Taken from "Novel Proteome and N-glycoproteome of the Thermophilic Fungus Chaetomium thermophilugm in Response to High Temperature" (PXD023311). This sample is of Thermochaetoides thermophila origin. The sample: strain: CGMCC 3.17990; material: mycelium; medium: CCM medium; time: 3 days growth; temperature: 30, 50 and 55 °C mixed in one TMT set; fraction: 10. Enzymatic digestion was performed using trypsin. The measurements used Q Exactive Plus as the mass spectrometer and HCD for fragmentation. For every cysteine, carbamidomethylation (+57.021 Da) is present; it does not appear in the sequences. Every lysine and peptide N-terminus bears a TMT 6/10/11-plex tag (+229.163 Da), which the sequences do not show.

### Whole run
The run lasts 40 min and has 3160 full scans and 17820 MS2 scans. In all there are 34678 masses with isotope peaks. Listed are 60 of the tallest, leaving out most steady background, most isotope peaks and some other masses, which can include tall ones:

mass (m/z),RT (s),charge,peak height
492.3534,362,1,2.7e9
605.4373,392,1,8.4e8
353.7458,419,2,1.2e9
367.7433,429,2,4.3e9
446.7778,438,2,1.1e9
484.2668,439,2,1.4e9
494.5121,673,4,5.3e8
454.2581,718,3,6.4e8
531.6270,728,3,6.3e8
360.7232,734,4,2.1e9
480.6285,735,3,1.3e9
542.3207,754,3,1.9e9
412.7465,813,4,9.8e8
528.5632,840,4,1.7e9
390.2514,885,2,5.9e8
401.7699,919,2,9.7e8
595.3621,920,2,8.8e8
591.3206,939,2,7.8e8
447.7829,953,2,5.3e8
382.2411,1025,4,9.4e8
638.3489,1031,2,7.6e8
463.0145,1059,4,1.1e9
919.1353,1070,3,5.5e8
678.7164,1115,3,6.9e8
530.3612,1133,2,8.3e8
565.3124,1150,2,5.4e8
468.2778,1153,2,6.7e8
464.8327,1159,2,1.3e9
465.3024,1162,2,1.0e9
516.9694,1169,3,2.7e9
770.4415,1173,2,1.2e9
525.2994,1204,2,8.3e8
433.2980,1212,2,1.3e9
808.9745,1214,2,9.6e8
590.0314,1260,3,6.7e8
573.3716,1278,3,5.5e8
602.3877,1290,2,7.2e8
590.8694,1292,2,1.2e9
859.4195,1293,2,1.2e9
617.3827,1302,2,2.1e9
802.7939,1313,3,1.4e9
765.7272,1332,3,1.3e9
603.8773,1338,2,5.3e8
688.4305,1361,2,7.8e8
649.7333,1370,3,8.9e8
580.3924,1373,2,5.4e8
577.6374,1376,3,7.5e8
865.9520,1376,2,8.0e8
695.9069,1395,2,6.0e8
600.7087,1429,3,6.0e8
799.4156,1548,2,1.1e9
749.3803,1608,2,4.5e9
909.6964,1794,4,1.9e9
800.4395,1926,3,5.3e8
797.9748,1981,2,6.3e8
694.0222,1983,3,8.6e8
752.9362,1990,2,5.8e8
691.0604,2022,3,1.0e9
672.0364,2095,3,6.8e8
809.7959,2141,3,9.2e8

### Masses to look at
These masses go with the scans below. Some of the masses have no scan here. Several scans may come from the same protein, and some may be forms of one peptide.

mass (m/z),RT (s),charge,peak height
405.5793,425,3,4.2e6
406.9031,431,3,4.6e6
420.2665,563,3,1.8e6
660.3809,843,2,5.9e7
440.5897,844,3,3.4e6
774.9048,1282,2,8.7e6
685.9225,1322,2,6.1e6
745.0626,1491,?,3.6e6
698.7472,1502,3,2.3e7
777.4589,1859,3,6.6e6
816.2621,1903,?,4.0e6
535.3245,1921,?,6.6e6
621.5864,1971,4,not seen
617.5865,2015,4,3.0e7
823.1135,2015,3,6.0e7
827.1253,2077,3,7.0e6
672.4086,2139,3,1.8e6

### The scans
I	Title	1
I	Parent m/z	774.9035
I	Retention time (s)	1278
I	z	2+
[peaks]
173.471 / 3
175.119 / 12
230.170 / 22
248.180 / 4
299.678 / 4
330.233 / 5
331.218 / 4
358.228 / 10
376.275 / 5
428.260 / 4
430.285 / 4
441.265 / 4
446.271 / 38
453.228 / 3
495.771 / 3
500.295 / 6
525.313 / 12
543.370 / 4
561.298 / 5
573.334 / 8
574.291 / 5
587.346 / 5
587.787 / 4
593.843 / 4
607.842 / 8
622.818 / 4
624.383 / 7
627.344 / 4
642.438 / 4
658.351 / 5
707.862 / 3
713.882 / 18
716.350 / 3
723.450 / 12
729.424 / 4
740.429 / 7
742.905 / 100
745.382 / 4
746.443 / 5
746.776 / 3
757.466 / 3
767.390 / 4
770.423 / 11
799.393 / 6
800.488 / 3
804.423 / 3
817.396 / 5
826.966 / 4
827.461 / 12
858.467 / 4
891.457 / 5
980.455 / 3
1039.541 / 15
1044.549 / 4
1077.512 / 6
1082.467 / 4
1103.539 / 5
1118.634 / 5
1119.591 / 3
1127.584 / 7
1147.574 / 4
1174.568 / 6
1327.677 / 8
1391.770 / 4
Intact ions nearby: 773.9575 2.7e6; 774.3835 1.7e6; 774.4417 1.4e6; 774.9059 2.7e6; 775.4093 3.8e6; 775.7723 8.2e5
Putative peptide: QM[Oxidation]WLSPN[Deamidated]GTIR
Confidence in the match: 99%
Other contenders: none
Assignments: y1 +R at 175.119, y4 +GTI at 446.271, y5 +N[Deamidated] at 561.298, y6 +P at 658.351, y7 +S at 745.382, y8 +L at 858.467, y9 +W at 1044.549, b1 +Q at 358.228, b4 +M[Oxidation]WL at 804.423, b5 +S at 891.457, b7 +PN[Deamidated] at 1103.539, y4-18 at 428.260, y10-64 at 1127.584, b2-64 at 441.265, b3-64 at 627.344, b4-64 at 740.429, b5-64 at 827.461, b7-64 at 1039.541, a1 at 330.233, p-64^2 at 742.905, tag ion at 230.170

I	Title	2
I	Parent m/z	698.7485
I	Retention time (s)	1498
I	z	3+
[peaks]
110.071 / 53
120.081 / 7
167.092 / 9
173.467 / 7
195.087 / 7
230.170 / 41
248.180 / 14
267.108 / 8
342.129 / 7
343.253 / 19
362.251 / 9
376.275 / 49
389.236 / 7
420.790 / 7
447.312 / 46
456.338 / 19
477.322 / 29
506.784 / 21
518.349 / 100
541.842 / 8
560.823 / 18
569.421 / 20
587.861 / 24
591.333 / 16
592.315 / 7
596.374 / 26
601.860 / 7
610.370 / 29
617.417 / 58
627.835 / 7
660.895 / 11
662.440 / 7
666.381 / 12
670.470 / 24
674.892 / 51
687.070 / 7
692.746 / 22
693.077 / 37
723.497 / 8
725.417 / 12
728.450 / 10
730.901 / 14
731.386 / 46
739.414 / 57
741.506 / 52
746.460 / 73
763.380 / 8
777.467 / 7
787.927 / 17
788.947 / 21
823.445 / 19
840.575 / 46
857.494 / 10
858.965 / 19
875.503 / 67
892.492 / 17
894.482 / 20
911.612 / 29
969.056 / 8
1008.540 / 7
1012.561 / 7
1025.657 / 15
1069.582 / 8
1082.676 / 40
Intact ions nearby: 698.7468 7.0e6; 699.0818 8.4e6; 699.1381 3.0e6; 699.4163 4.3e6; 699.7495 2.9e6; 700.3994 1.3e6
Putative peptide: LLLTAVANGHEEVAAK
Confidence in the match: 99%
Other contenders: none
Assignments: y1 +K at 376.275, y2 +A at 447.312, y3 +A at 518.349, y4 +V at 617.417, y5 +E at 746.460, y6 +E at 875.503, y7 +H at 1012.561, y7^2 at 506.784, y8 +G at 1069.582, y9^2 +N at 592.315, y10^2 +A at 627.835, b1 +L at 343.253, b2 +L at 456.338, b3 +L at 569.421, b4 +T at 670.470, b5 +A at 741.506, b6 +V at 840.575, b7 +A at 911.612, b8 +N at 1025.657, b9 +G at 1082.676, b10^2 +H at 610.370, b11^2 +E at 674.892, b12^2 +E at 739.414, b13^2 +V at 788.947, y5-18 at 728.450, y6-18 at 857.494, b5-18 at 723.497, b10-17^2 at 601.860, b11-17^2 at 666.381, b12-17^2 at 730.901, p-18^3 at 692.746, p-17^3 at 693.077, internal GH-28 at 167.092, internal GH at 195.087, internal HE at 267.108, H immonium at 110.071, tag ion at 230.170

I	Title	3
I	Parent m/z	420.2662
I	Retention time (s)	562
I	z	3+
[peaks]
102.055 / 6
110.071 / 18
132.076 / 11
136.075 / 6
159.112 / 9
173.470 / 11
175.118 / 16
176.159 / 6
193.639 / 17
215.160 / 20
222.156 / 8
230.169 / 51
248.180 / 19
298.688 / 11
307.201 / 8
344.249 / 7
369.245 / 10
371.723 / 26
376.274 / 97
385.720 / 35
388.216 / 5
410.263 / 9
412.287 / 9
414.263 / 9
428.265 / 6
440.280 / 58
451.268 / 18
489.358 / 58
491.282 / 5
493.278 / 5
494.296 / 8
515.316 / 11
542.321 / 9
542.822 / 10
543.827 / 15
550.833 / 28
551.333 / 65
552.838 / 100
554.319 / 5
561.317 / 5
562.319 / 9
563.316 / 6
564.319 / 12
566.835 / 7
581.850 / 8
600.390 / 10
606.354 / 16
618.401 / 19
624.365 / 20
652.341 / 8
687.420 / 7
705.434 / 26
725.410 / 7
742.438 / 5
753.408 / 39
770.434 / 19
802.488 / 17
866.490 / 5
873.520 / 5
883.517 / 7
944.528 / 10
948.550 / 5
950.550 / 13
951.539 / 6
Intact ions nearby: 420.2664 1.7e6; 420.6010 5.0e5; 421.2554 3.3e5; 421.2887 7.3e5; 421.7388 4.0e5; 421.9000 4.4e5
Putative peptide: RAPSEIK
Confidence in the match: 99%
Other contenders: none
Assignments: y1 +K at 376.274, y2 +I at 489.358, y3 +E at 618.401, y4 +S at 705.434, y5 +P at 802.488, y6 +A at 873.520, b1^2 +R at 193.639, b5 at 770.434, b5^2 at 385.720, b6 +I at 883.517, y3-18 at 600.390, y4-18 at 687.420, b2-17 at 440.280, b4-17 at 624.365, b5-17 at 753.408, b6-17 at 866.490, a5 at 742.438, p-18^3 at 414.263, E immonium at 102.055, tag ion at 230.169

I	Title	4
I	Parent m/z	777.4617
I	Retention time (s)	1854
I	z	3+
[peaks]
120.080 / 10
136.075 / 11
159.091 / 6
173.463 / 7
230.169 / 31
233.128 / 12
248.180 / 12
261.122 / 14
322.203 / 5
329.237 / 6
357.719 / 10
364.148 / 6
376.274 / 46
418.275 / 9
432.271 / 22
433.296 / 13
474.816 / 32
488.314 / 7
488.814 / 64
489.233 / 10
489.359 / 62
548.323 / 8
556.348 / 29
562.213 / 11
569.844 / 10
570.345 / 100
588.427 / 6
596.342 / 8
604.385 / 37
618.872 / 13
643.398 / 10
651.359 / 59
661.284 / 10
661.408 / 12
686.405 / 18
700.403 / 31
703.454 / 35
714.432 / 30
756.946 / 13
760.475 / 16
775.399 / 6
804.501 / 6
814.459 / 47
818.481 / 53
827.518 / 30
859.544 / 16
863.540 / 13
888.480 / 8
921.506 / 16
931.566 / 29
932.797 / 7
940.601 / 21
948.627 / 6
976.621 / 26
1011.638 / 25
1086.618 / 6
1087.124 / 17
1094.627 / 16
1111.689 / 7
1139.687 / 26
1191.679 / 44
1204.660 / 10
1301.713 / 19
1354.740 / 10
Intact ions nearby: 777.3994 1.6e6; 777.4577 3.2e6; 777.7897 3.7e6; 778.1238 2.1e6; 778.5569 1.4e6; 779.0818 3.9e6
Putative peptide: EKFIYPYLDVDLK
Confidence in the match: 90%
Other contenders: none
Assignments: y1 +K at 376.274, y2 +L at 489.359, y3 +D at 604.385, y4 +V at 703.454, y5 +D at 818.481, y6 +L at 931.566, y7 +Y at 1094.627, y8 +P at 1191.679, y8^2 at 596.342, y9 +Y at 1354.740, b3 +EKF at 863.540, b3^2 at 432.271, b4 +I at 976.621, b4^2 at 488.814, b5 +Y at 1139.687, b5^2 at 570.345, b6^2 +P at 618.872, b7^2 +Y at 700.403, b8^2 +L at 756.946, b9^2 +D at 814.459, b11^2 +VD at 921.506, a4 at 948.627, a5 at 1111.689, internal YP-28 at 233.128, internal YP at 261.122, internal PYLD at 489.233, F immonium at 120.080, Y immonium at 136.075, tag ion at 230.169

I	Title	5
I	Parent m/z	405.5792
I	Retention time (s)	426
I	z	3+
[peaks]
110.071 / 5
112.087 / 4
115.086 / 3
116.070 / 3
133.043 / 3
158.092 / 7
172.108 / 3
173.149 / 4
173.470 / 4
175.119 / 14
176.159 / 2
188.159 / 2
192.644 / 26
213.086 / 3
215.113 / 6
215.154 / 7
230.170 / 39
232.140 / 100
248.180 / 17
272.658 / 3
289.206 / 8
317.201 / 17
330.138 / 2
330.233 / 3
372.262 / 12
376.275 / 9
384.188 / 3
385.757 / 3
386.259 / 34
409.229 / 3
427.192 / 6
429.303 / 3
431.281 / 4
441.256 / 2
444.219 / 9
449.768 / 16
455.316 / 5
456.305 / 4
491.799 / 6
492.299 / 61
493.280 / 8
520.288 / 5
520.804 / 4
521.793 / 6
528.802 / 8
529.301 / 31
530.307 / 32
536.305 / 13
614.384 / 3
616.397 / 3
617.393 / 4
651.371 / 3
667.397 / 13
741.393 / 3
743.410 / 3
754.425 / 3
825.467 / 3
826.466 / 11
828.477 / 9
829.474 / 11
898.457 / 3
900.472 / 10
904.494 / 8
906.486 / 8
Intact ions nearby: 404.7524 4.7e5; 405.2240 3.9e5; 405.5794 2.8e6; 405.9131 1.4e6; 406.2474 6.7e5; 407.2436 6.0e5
Putative peptide: SPKPDGR
Confidence in the match: 45%
Other contenders: other [55%]
Assignments: y1 +R at 175.119, y2 +G at 232.140, y4 +PD at 444.219, y6^2 +PK at 449.768, b1 +S at 317.201, b3^2 +PK at 386.259, b5^2 +PD at 492.299, b6^2 +G at 520.804, y1-17 at 158.092, y2-17 at 215.113, y3-17 at 330.138, y4-17 at 427.192, y6-17^2 at 441.256, a1 at 289.206, internal PD at 213.086, internal PK at 455.316, internal PKPD at 667.397, R-17 immonium at 112.087, tag ion at 230.170

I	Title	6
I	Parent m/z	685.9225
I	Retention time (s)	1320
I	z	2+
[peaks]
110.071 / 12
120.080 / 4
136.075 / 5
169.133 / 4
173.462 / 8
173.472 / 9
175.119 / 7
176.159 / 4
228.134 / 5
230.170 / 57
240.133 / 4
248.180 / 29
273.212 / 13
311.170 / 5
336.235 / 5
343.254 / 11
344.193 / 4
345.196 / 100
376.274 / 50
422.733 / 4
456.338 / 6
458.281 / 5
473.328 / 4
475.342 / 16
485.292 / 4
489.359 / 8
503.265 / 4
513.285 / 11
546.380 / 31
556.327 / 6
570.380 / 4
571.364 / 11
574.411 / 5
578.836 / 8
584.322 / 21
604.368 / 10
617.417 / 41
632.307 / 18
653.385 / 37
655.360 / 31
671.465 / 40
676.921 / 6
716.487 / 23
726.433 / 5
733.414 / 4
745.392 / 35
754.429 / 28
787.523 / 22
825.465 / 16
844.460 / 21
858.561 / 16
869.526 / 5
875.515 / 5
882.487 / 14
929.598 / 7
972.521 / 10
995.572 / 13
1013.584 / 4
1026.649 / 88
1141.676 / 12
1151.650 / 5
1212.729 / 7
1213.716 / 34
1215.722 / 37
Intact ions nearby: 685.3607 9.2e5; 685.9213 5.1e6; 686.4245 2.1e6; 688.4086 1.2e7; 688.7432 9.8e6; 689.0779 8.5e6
Putative peptide: DPAAAVAGLK
Confidence in the match: 99%
Other contenders: none
Assignments: y1 +K at 376.274, y2 +L at 489.359, y3 +G at 546.380, y4 +A at 617.417, y5 +V at 716.487, y6 +A at 787.523, y7 +A at 858.561, y8 +A at 929.598, y9 +P at 1026.649, b1 +D at 345.196, b3 +PA at 513.285, b4 +A at 584.322, b5 +A at 655.360, b6 +V at 754.429, b7 +A at 825.465, b8 +G at 882.487, b9 +L at 995.572, a3 at 485.292, a4 at 556.327, a6 at 726.433, p-18^2 at 676.921, internal VAG at 228.134, internal PAA at 240.133, internal PAAA at 311.170, tag ion at 230.170

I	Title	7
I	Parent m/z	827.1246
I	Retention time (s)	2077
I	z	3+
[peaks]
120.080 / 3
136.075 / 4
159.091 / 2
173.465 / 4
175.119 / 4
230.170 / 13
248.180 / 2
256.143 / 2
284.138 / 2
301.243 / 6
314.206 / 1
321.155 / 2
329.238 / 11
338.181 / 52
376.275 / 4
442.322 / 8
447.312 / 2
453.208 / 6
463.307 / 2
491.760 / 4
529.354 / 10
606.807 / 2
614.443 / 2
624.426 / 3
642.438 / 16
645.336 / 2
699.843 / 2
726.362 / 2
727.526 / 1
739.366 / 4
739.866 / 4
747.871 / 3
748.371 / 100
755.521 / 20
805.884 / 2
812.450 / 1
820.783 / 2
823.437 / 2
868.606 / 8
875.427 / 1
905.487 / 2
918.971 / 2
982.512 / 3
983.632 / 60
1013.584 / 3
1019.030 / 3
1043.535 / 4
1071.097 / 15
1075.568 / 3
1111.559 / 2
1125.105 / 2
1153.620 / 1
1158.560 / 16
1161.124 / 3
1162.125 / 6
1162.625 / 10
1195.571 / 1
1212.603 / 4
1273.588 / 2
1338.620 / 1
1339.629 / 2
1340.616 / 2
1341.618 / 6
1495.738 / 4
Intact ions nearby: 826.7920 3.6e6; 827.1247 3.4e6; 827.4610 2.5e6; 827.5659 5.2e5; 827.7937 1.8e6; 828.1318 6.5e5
Putative peptide: VLSLLIDPWTEGKDDYR with an M+1 precursor
Confidence in the match: 99%
Other contenders: none
Assignments: y1 +R at 175.119, y2 +Y at 338.181, y3 +D at 453.208, y6 +GKD at 982.512, y6^2 at 491.760, y7 +E at 1111.559, y8 +T at 1212.603, y8^2 at 606.807, y9^2 +W at 699.843, y10 +P at 1495.738, y10^2 at 748.371, y11^2 +D at 805.884, y13^2 +LI at 918.971, y15^2 +SL at 1019.030, y16^2 +L at 1075.568, b1 +V at 329.238, b2 +L at 442.322, b3 +S at 529.354, b4 +L at 642.438, b5 +L at 755.521, b6 +I at 868.606, b7 +D at 983.632, b14^2 at 1013.584, b15^2 +D at 1071.097, y2-17 at 321.155, y8-17 at 1195.571, y10-18^2 at 739.366, b4-18 at 624.426, a1 at 301.243, a4 at 614.443, a5 at 727.526, p-18^3 at 820.783, internal PW-28 at 256.143, internal PW at 284.138, internal LSL at 314.206, internal GKDD at 645.336, Y immonium at 136.075, W immonium at 159.091, tag ion at 230.170, y10-18^2+i at 739.866

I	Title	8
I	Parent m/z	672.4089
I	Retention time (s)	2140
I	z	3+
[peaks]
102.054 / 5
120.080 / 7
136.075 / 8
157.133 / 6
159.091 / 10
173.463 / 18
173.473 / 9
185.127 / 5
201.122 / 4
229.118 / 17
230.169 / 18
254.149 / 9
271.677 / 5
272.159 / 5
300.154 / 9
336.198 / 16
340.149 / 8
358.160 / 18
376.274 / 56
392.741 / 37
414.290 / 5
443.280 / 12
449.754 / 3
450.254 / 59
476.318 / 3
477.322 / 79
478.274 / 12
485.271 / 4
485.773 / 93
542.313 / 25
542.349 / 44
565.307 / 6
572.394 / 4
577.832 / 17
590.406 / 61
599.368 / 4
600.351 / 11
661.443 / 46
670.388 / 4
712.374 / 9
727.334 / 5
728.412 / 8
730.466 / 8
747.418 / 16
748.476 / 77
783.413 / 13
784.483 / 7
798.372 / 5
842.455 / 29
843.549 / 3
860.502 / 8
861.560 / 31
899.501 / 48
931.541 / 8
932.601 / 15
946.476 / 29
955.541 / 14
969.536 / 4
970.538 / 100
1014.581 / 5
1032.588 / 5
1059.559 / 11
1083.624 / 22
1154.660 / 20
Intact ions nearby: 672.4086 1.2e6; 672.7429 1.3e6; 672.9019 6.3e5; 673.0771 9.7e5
Putative peptide: AAAVELDALAISALTK
Confidence in the match: 99%
Other contenders: none
Assignments: y1 +K at 376.274, y2 +T at 477.322, y3 +L at 590.406, y4 +A at 661.443, y5 +S at 748.476, y6 +I at 861.560, y7 +A at 932.601, b3 +AAA at 443.280, b4 +V at 542.349, b7 +ELD at 899.501, b8 +A at 970.538, b9 +L at 1083.624, b10 +A at 1154.660, y3-18 at 572.394, y5-18 at 730.466, y6-18 at 843.549, internal AL-28 at 157.133, internal AL at 185.127, internal IS at 201.122, internal VE at 229.118, internal AIS-18 at 254.149, internal AIS at 272.159, internal AVE at 300.154, internal ELD-18 at 340.149, internal ELD at 358.160, E immonium at 102.054, tag ion at 230.169

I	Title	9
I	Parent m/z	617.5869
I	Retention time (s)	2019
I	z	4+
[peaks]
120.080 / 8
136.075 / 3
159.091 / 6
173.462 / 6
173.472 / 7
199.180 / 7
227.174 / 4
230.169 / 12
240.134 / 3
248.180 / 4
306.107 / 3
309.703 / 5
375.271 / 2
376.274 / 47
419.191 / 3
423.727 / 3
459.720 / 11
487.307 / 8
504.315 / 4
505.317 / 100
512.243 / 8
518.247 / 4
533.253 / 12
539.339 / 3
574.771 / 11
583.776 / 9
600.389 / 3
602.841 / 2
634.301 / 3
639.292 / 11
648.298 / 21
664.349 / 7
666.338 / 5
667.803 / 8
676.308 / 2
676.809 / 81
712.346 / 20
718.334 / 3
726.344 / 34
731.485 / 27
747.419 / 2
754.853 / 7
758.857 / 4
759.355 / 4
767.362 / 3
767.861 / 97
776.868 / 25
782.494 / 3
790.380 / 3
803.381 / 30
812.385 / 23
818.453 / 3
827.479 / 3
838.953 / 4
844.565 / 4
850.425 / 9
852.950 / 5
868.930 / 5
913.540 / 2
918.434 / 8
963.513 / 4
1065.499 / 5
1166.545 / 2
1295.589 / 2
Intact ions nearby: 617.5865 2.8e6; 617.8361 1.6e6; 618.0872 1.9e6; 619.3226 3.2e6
Putative peptide: FMASHDFTEGVTALLIEK
Confidence in the match: 99%
Other contenders: none
Assignments: y1 +K at 376.274, y2 +E at 505.317, y3^2 +I at 309.703, y4 +L at 731.485, y5 +L at 844.565, b6 at 918.434, b6^2 at 459.720, b7 +F at 1065.499, b7^2 at 533.253, b8 +T at 1166.545, b8^2 at 583.776, b9 +E at 1295.589, b9^2 at 648.298, b10^2 +G at 676.809, b11^2 +V at 726.344, b12^2 +T at 776.868, b13^2 +A at 812.385, b14^2 +L at 868.930, y2-18 at 487.307, y3-18 at 600.389, b8-18^2 at 574.771, b9-18^2 at 639.292, b10-18^2 at 667.803, b12-18^2 at 767.861, b13-18^2 at 803.381, internal LL-28 at 199.180, internal LL at 227.174, F immonium at 120.080, tag ion at 230.169

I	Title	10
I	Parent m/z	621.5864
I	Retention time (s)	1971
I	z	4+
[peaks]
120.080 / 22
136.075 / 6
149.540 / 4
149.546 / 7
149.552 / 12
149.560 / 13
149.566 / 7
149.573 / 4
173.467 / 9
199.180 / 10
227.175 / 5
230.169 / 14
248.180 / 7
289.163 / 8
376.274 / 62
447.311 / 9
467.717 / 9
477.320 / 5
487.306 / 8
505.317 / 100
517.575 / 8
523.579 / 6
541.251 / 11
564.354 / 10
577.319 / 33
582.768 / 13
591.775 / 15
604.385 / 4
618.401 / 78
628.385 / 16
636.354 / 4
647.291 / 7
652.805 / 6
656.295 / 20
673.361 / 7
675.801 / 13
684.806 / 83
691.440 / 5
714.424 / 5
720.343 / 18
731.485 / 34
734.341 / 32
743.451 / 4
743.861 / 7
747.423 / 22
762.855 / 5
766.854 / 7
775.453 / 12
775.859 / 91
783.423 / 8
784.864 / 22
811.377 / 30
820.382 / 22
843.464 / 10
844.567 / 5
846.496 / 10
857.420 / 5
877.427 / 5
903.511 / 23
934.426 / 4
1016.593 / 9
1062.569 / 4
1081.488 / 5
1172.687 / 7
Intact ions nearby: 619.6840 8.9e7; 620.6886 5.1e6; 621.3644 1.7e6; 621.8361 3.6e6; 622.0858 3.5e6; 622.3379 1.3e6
Compared with scan 9, this peptide measures about 16.00 Da heavier. The peaks in common include scan 9's y1, y2, y4 and y5. Moved by the same mass, divided by the ion's charge: scan 9's b6 to 934.426, b6^2 to 467.717, b7 to 1081.488, b7^2 to 541.251, b8^2 to 591.775.
Putative peptide: FM[Oxidation]ASHDFTEGVTALLIEK
Confidence in the match: 99%
Other contenders: none
Assignments: y1 +K at 376.274, y2 +E at 505.317, y3 +I at 618.401, y4 +L at 731.485, y5 +L at 844.567, y12^2 at 775.453, b6 at 934.426, b6^2 at 467.717, b7 +F at 1081.488, b7^2 at 541.251, b8^2 +T at 591.775, b9^2 +E at 656.295, b10^2 +G at 684.806, b11^2 +V at 734.341, b12^2 +T at 784.864, b13^2 +A at 820.382, y2-18 at 487.306, b8-18^2 at 582.768, b9-18^2 at 647.291, b10-18^2 at 675.801, b12-18^2 at 775.859, b13-18^2 at 811.377, internal LL-28 at 199.180, internal LL at 227.175, F immonium at 120.080, tag ion at 230.169

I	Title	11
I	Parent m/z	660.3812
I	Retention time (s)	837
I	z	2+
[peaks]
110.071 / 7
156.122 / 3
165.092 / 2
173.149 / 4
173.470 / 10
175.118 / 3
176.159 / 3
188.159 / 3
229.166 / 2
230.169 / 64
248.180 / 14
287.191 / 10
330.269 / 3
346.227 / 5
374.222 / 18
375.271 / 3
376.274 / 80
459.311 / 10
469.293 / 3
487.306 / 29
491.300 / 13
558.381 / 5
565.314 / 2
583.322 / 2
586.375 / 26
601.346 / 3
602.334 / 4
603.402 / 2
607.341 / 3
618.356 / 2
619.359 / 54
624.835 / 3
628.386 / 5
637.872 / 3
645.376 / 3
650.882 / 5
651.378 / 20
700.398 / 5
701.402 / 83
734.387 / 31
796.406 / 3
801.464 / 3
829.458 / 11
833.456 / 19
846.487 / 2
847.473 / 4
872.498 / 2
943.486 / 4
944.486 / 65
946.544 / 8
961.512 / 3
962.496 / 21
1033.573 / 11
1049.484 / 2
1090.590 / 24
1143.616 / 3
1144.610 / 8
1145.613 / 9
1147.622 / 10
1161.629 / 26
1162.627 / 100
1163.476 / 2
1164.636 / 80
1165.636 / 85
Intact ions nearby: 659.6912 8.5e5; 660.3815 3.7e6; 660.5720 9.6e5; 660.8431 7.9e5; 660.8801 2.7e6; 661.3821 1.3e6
Putative peptide: GSLVDQDK
Confidence in the match: 99%
Other contenders: none
Assignments: y1 +K at 376.274, y2 +D at 491.300, y3 +Q at 619.359, y4 +D at 734.387, y5 +V at 833.456, y6 +L at 946.544, y7 +S at 1033.573, b1 +G at 287.191, b2 +S at 374.222, b3 +L at 487.306, b4 +V at 586.375, b5 +D at 701.402, b6 +Q at 829.458, b7 +D at 944.486, y3-18 at 601.346, y3-17 at 602.334, b3-18 at 469.293, a2 at 346.227, a3 at 459.311, a4 at 558.381, a6 at 801.464, p-18^2 at 651.378, tag ion at 230.169

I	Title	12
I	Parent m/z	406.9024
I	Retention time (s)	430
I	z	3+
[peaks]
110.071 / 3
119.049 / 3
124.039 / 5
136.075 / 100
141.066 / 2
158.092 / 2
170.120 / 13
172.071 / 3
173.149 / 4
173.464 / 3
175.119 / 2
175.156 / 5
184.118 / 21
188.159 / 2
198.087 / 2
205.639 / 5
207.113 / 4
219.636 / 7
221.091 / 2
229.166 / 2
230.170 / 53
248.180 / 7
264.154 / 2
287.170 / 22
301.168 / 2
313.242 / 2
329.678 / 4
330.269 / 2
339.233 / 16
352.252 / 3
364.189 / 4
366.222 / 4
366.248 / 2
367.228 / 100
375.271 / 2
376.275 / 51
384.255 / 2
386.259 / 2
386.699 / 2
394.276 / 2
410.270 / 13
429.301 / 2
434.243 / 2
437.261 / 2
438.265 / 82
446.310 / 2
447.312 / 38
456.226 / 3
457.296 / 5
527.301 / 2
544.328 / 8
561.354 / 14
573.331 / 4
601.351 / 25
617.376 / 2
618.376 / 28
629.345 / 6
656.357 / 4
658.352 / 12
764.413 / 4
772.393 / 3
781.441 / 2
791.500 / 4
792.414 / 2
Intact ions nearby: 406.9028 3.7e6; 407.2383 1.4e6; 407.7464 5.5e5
Putative peptide: HAYGNAK
Confidence in the match: 99%
Other contenders: none
Assignments: y1 +K at 376.275, y2 +A at 447.312, y3 +N at 561.354, y4 +G at 618.376, y5 +Y at 781.441, b1 +H at 367.228, b1^2 at 184.118, b2 +A at 438.265, b2^2 at 219.636, b3^2 +Y at 301.168, b4 +G at 658.352, b4^2 at 329.678, b5 +N at 772.393, b5^2 at 386.699, y2-18 at 429.301, y3-17 at 544.328, y4-17 at 601.351, y5-17 at 764.413, a1 at 339.233, a2 at 410.270, a3 at 573.331, internal GN at 172.071, internal YG at 221.091, H immonium at 110.071, Y immonium at 136.075, tag ion at 230.170

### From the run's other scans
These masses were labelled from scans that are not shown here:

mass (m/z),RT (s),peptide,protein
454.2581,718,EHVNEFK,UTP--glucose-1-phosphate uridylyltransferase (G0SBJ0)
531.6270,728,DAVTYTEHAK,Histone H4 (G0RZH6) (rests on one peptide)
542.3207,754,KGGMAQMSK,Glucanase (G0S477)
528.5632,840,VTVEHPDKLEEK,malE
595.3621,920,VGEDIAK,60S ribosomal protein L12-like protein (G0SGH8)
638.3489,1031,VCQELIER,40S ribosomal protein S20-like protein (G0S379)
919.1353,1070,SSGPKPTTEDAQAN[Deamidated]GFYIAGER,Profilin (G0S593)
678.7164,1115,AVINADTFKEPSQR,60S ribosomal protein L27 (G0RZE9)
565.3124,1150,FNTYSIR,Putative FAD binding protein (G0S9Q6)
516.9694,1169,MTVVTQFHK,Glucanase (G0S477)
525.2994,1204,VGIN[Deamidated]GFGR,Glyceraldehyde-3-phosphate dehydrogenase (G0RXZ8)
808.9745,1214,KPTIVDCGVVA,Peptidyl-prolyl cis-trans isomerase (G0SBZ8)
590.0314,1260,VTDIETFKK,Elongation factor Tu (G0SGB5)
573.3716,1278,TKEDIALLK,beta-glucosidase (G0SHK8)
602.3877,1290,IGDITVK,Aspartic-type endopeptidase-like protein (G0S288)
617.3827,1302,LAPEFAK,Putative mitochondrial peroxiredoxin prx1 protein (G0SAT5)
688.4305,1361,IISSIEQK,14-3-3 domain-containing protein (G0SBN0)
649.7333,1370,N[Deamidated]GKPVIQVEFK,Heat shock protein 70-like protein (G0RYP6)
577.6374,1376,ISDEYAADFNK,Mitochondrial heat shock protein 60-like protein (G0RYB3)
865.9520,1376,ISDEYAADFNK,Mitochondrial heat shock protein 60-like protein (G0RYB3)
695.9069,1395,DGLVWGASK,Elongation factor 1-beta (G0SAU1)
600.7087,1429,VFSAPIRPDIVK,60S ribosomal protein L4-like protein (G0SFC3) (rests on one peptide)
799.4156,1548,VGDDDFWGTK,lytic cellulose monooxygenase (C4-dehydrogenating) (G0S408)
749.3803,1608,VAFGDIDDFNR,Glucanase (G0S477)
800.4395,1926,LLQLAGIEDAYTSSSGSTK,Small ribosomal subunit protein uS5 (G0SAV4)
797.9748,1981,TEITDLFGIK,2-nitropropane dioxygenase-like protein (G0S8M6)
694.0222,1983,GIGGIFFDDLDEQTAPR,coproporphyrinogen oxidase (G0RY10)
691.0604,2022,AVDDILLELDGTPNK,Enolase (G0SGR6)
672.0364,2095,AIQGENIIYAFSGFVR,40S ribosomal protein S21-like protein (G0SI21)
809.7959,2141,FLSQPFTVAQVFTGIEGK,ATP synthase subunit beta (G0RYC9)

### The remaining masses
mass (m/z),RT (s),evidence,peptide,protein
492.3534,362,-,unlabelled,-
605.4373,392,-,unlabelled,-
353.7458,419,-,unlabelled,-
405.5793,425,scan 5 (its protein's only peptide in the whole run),SPKPDGR (only a guess),"Cyclin dependent-like protein (G0RZD3), if the peptide is right (rests on one peptide)"
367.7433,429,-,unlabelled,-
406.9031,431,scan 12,HAYGNAK,Aminopeptidase (G0S3C8)
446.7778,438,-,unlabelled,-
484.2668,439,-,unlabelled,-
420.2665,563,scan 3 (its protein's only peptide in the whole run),RAPSEIK,Aromatic amino acid aminotransferase-like protein (G0SE20) (rests on one peptide)
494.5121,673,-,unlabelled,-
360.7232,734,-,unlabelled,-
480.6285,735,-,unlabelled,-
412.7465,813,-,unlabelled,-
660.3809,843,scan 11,GSLVDQDK,ALA1
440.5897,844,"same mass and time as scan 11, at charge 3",GSLVDQDK,ALA1
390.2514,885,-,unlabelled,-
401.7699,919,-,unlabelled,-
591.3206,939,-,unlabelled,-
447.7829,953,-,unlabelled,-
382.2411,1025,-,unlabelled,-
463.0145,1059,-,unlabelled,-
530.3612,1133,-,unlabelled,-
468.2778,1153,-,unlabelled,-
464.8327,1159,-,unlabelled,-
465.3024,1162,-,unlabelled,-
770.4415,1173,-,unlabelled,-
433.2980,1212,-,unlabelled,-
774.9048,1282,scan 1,QM[Oxidation]WLSPN[Deamidated]GTIR,Isocitrate dehydrogenase [NADP] (G0S9K2)
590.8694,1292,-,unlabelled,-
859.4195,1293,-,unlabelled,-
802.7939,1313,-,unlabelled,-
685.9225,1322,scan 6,DPAAAVAGLK,Aminopeptidase (G0S3C8)
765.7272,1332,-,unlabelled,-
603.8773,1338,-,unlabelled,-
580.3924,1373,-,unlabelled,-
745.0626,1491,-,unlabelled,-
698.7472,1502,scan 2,LLLTAVANGHEEVAAK,Aminopeptidase (G0S3C8)
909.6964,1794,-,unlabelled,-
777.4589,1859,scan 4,EKFIYPYLDVDLK,Isocitrate dehydrogenase [NADP] (G0S9K2)
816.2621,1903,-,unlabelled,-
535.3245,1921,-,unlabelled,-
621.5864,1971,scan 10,FM[Oxidation]ASHDFTEGVTALLIEK,3-hydroxyisobutyryl-CoA hydrolase (G0SFA5)
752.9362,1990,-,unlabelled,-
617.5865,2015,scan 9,FMASHDFTEGVTALLIEK,3-hydroxyisobutyryl-CoA hydrolase (G0SFA5)
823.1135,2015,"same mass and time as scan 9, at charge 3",FMASHDFTEGVTALLIEK,3-hydroxyisobutyryl-CoA hydrolase (G0SFA5)
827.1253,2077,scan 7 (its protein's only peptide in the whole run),VLSLLIDPWTEGKDDYR with an M+1 precursor,Aromatic amino acid aminotransferase-like protein (G0SE20) (rests on one peptide)
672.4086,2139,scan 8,AAAVELDALAISALTK,ALA1

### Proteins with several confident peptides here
- Scans 1 and 4: 2 peptides of Isocitrate dehydrogenase [NADP] (CTHT_0046180, G0S9K2, Chaetomium thermophilum). These scans cover residues 97-109 and 159-169 of its 482 residues.
- Scans 2, 6 and 12: 3 peptides of Aminopeptidase (CTHT_0020550, G0S3C8, Chaetomium thermophilum). These scans cover residues 434-440, 667-682 and 715-724 of its 884 residues.
- Scans 3 and 7: 2 peptides of Aromatic amino acid aminotransferase-like protein (CTHT_0062120, G0SE20, Chaetomium thermophilum). These scans cover residues 26-32 and 155-171 of its 616 residues.
- Scans 8 and 11: 2 peptides of Alanine--tRNA ligase (ALA1, G0SF58, Chaetomium thermophilum). These scans cover residues 767-774 and 933-948 of its 1105 residues.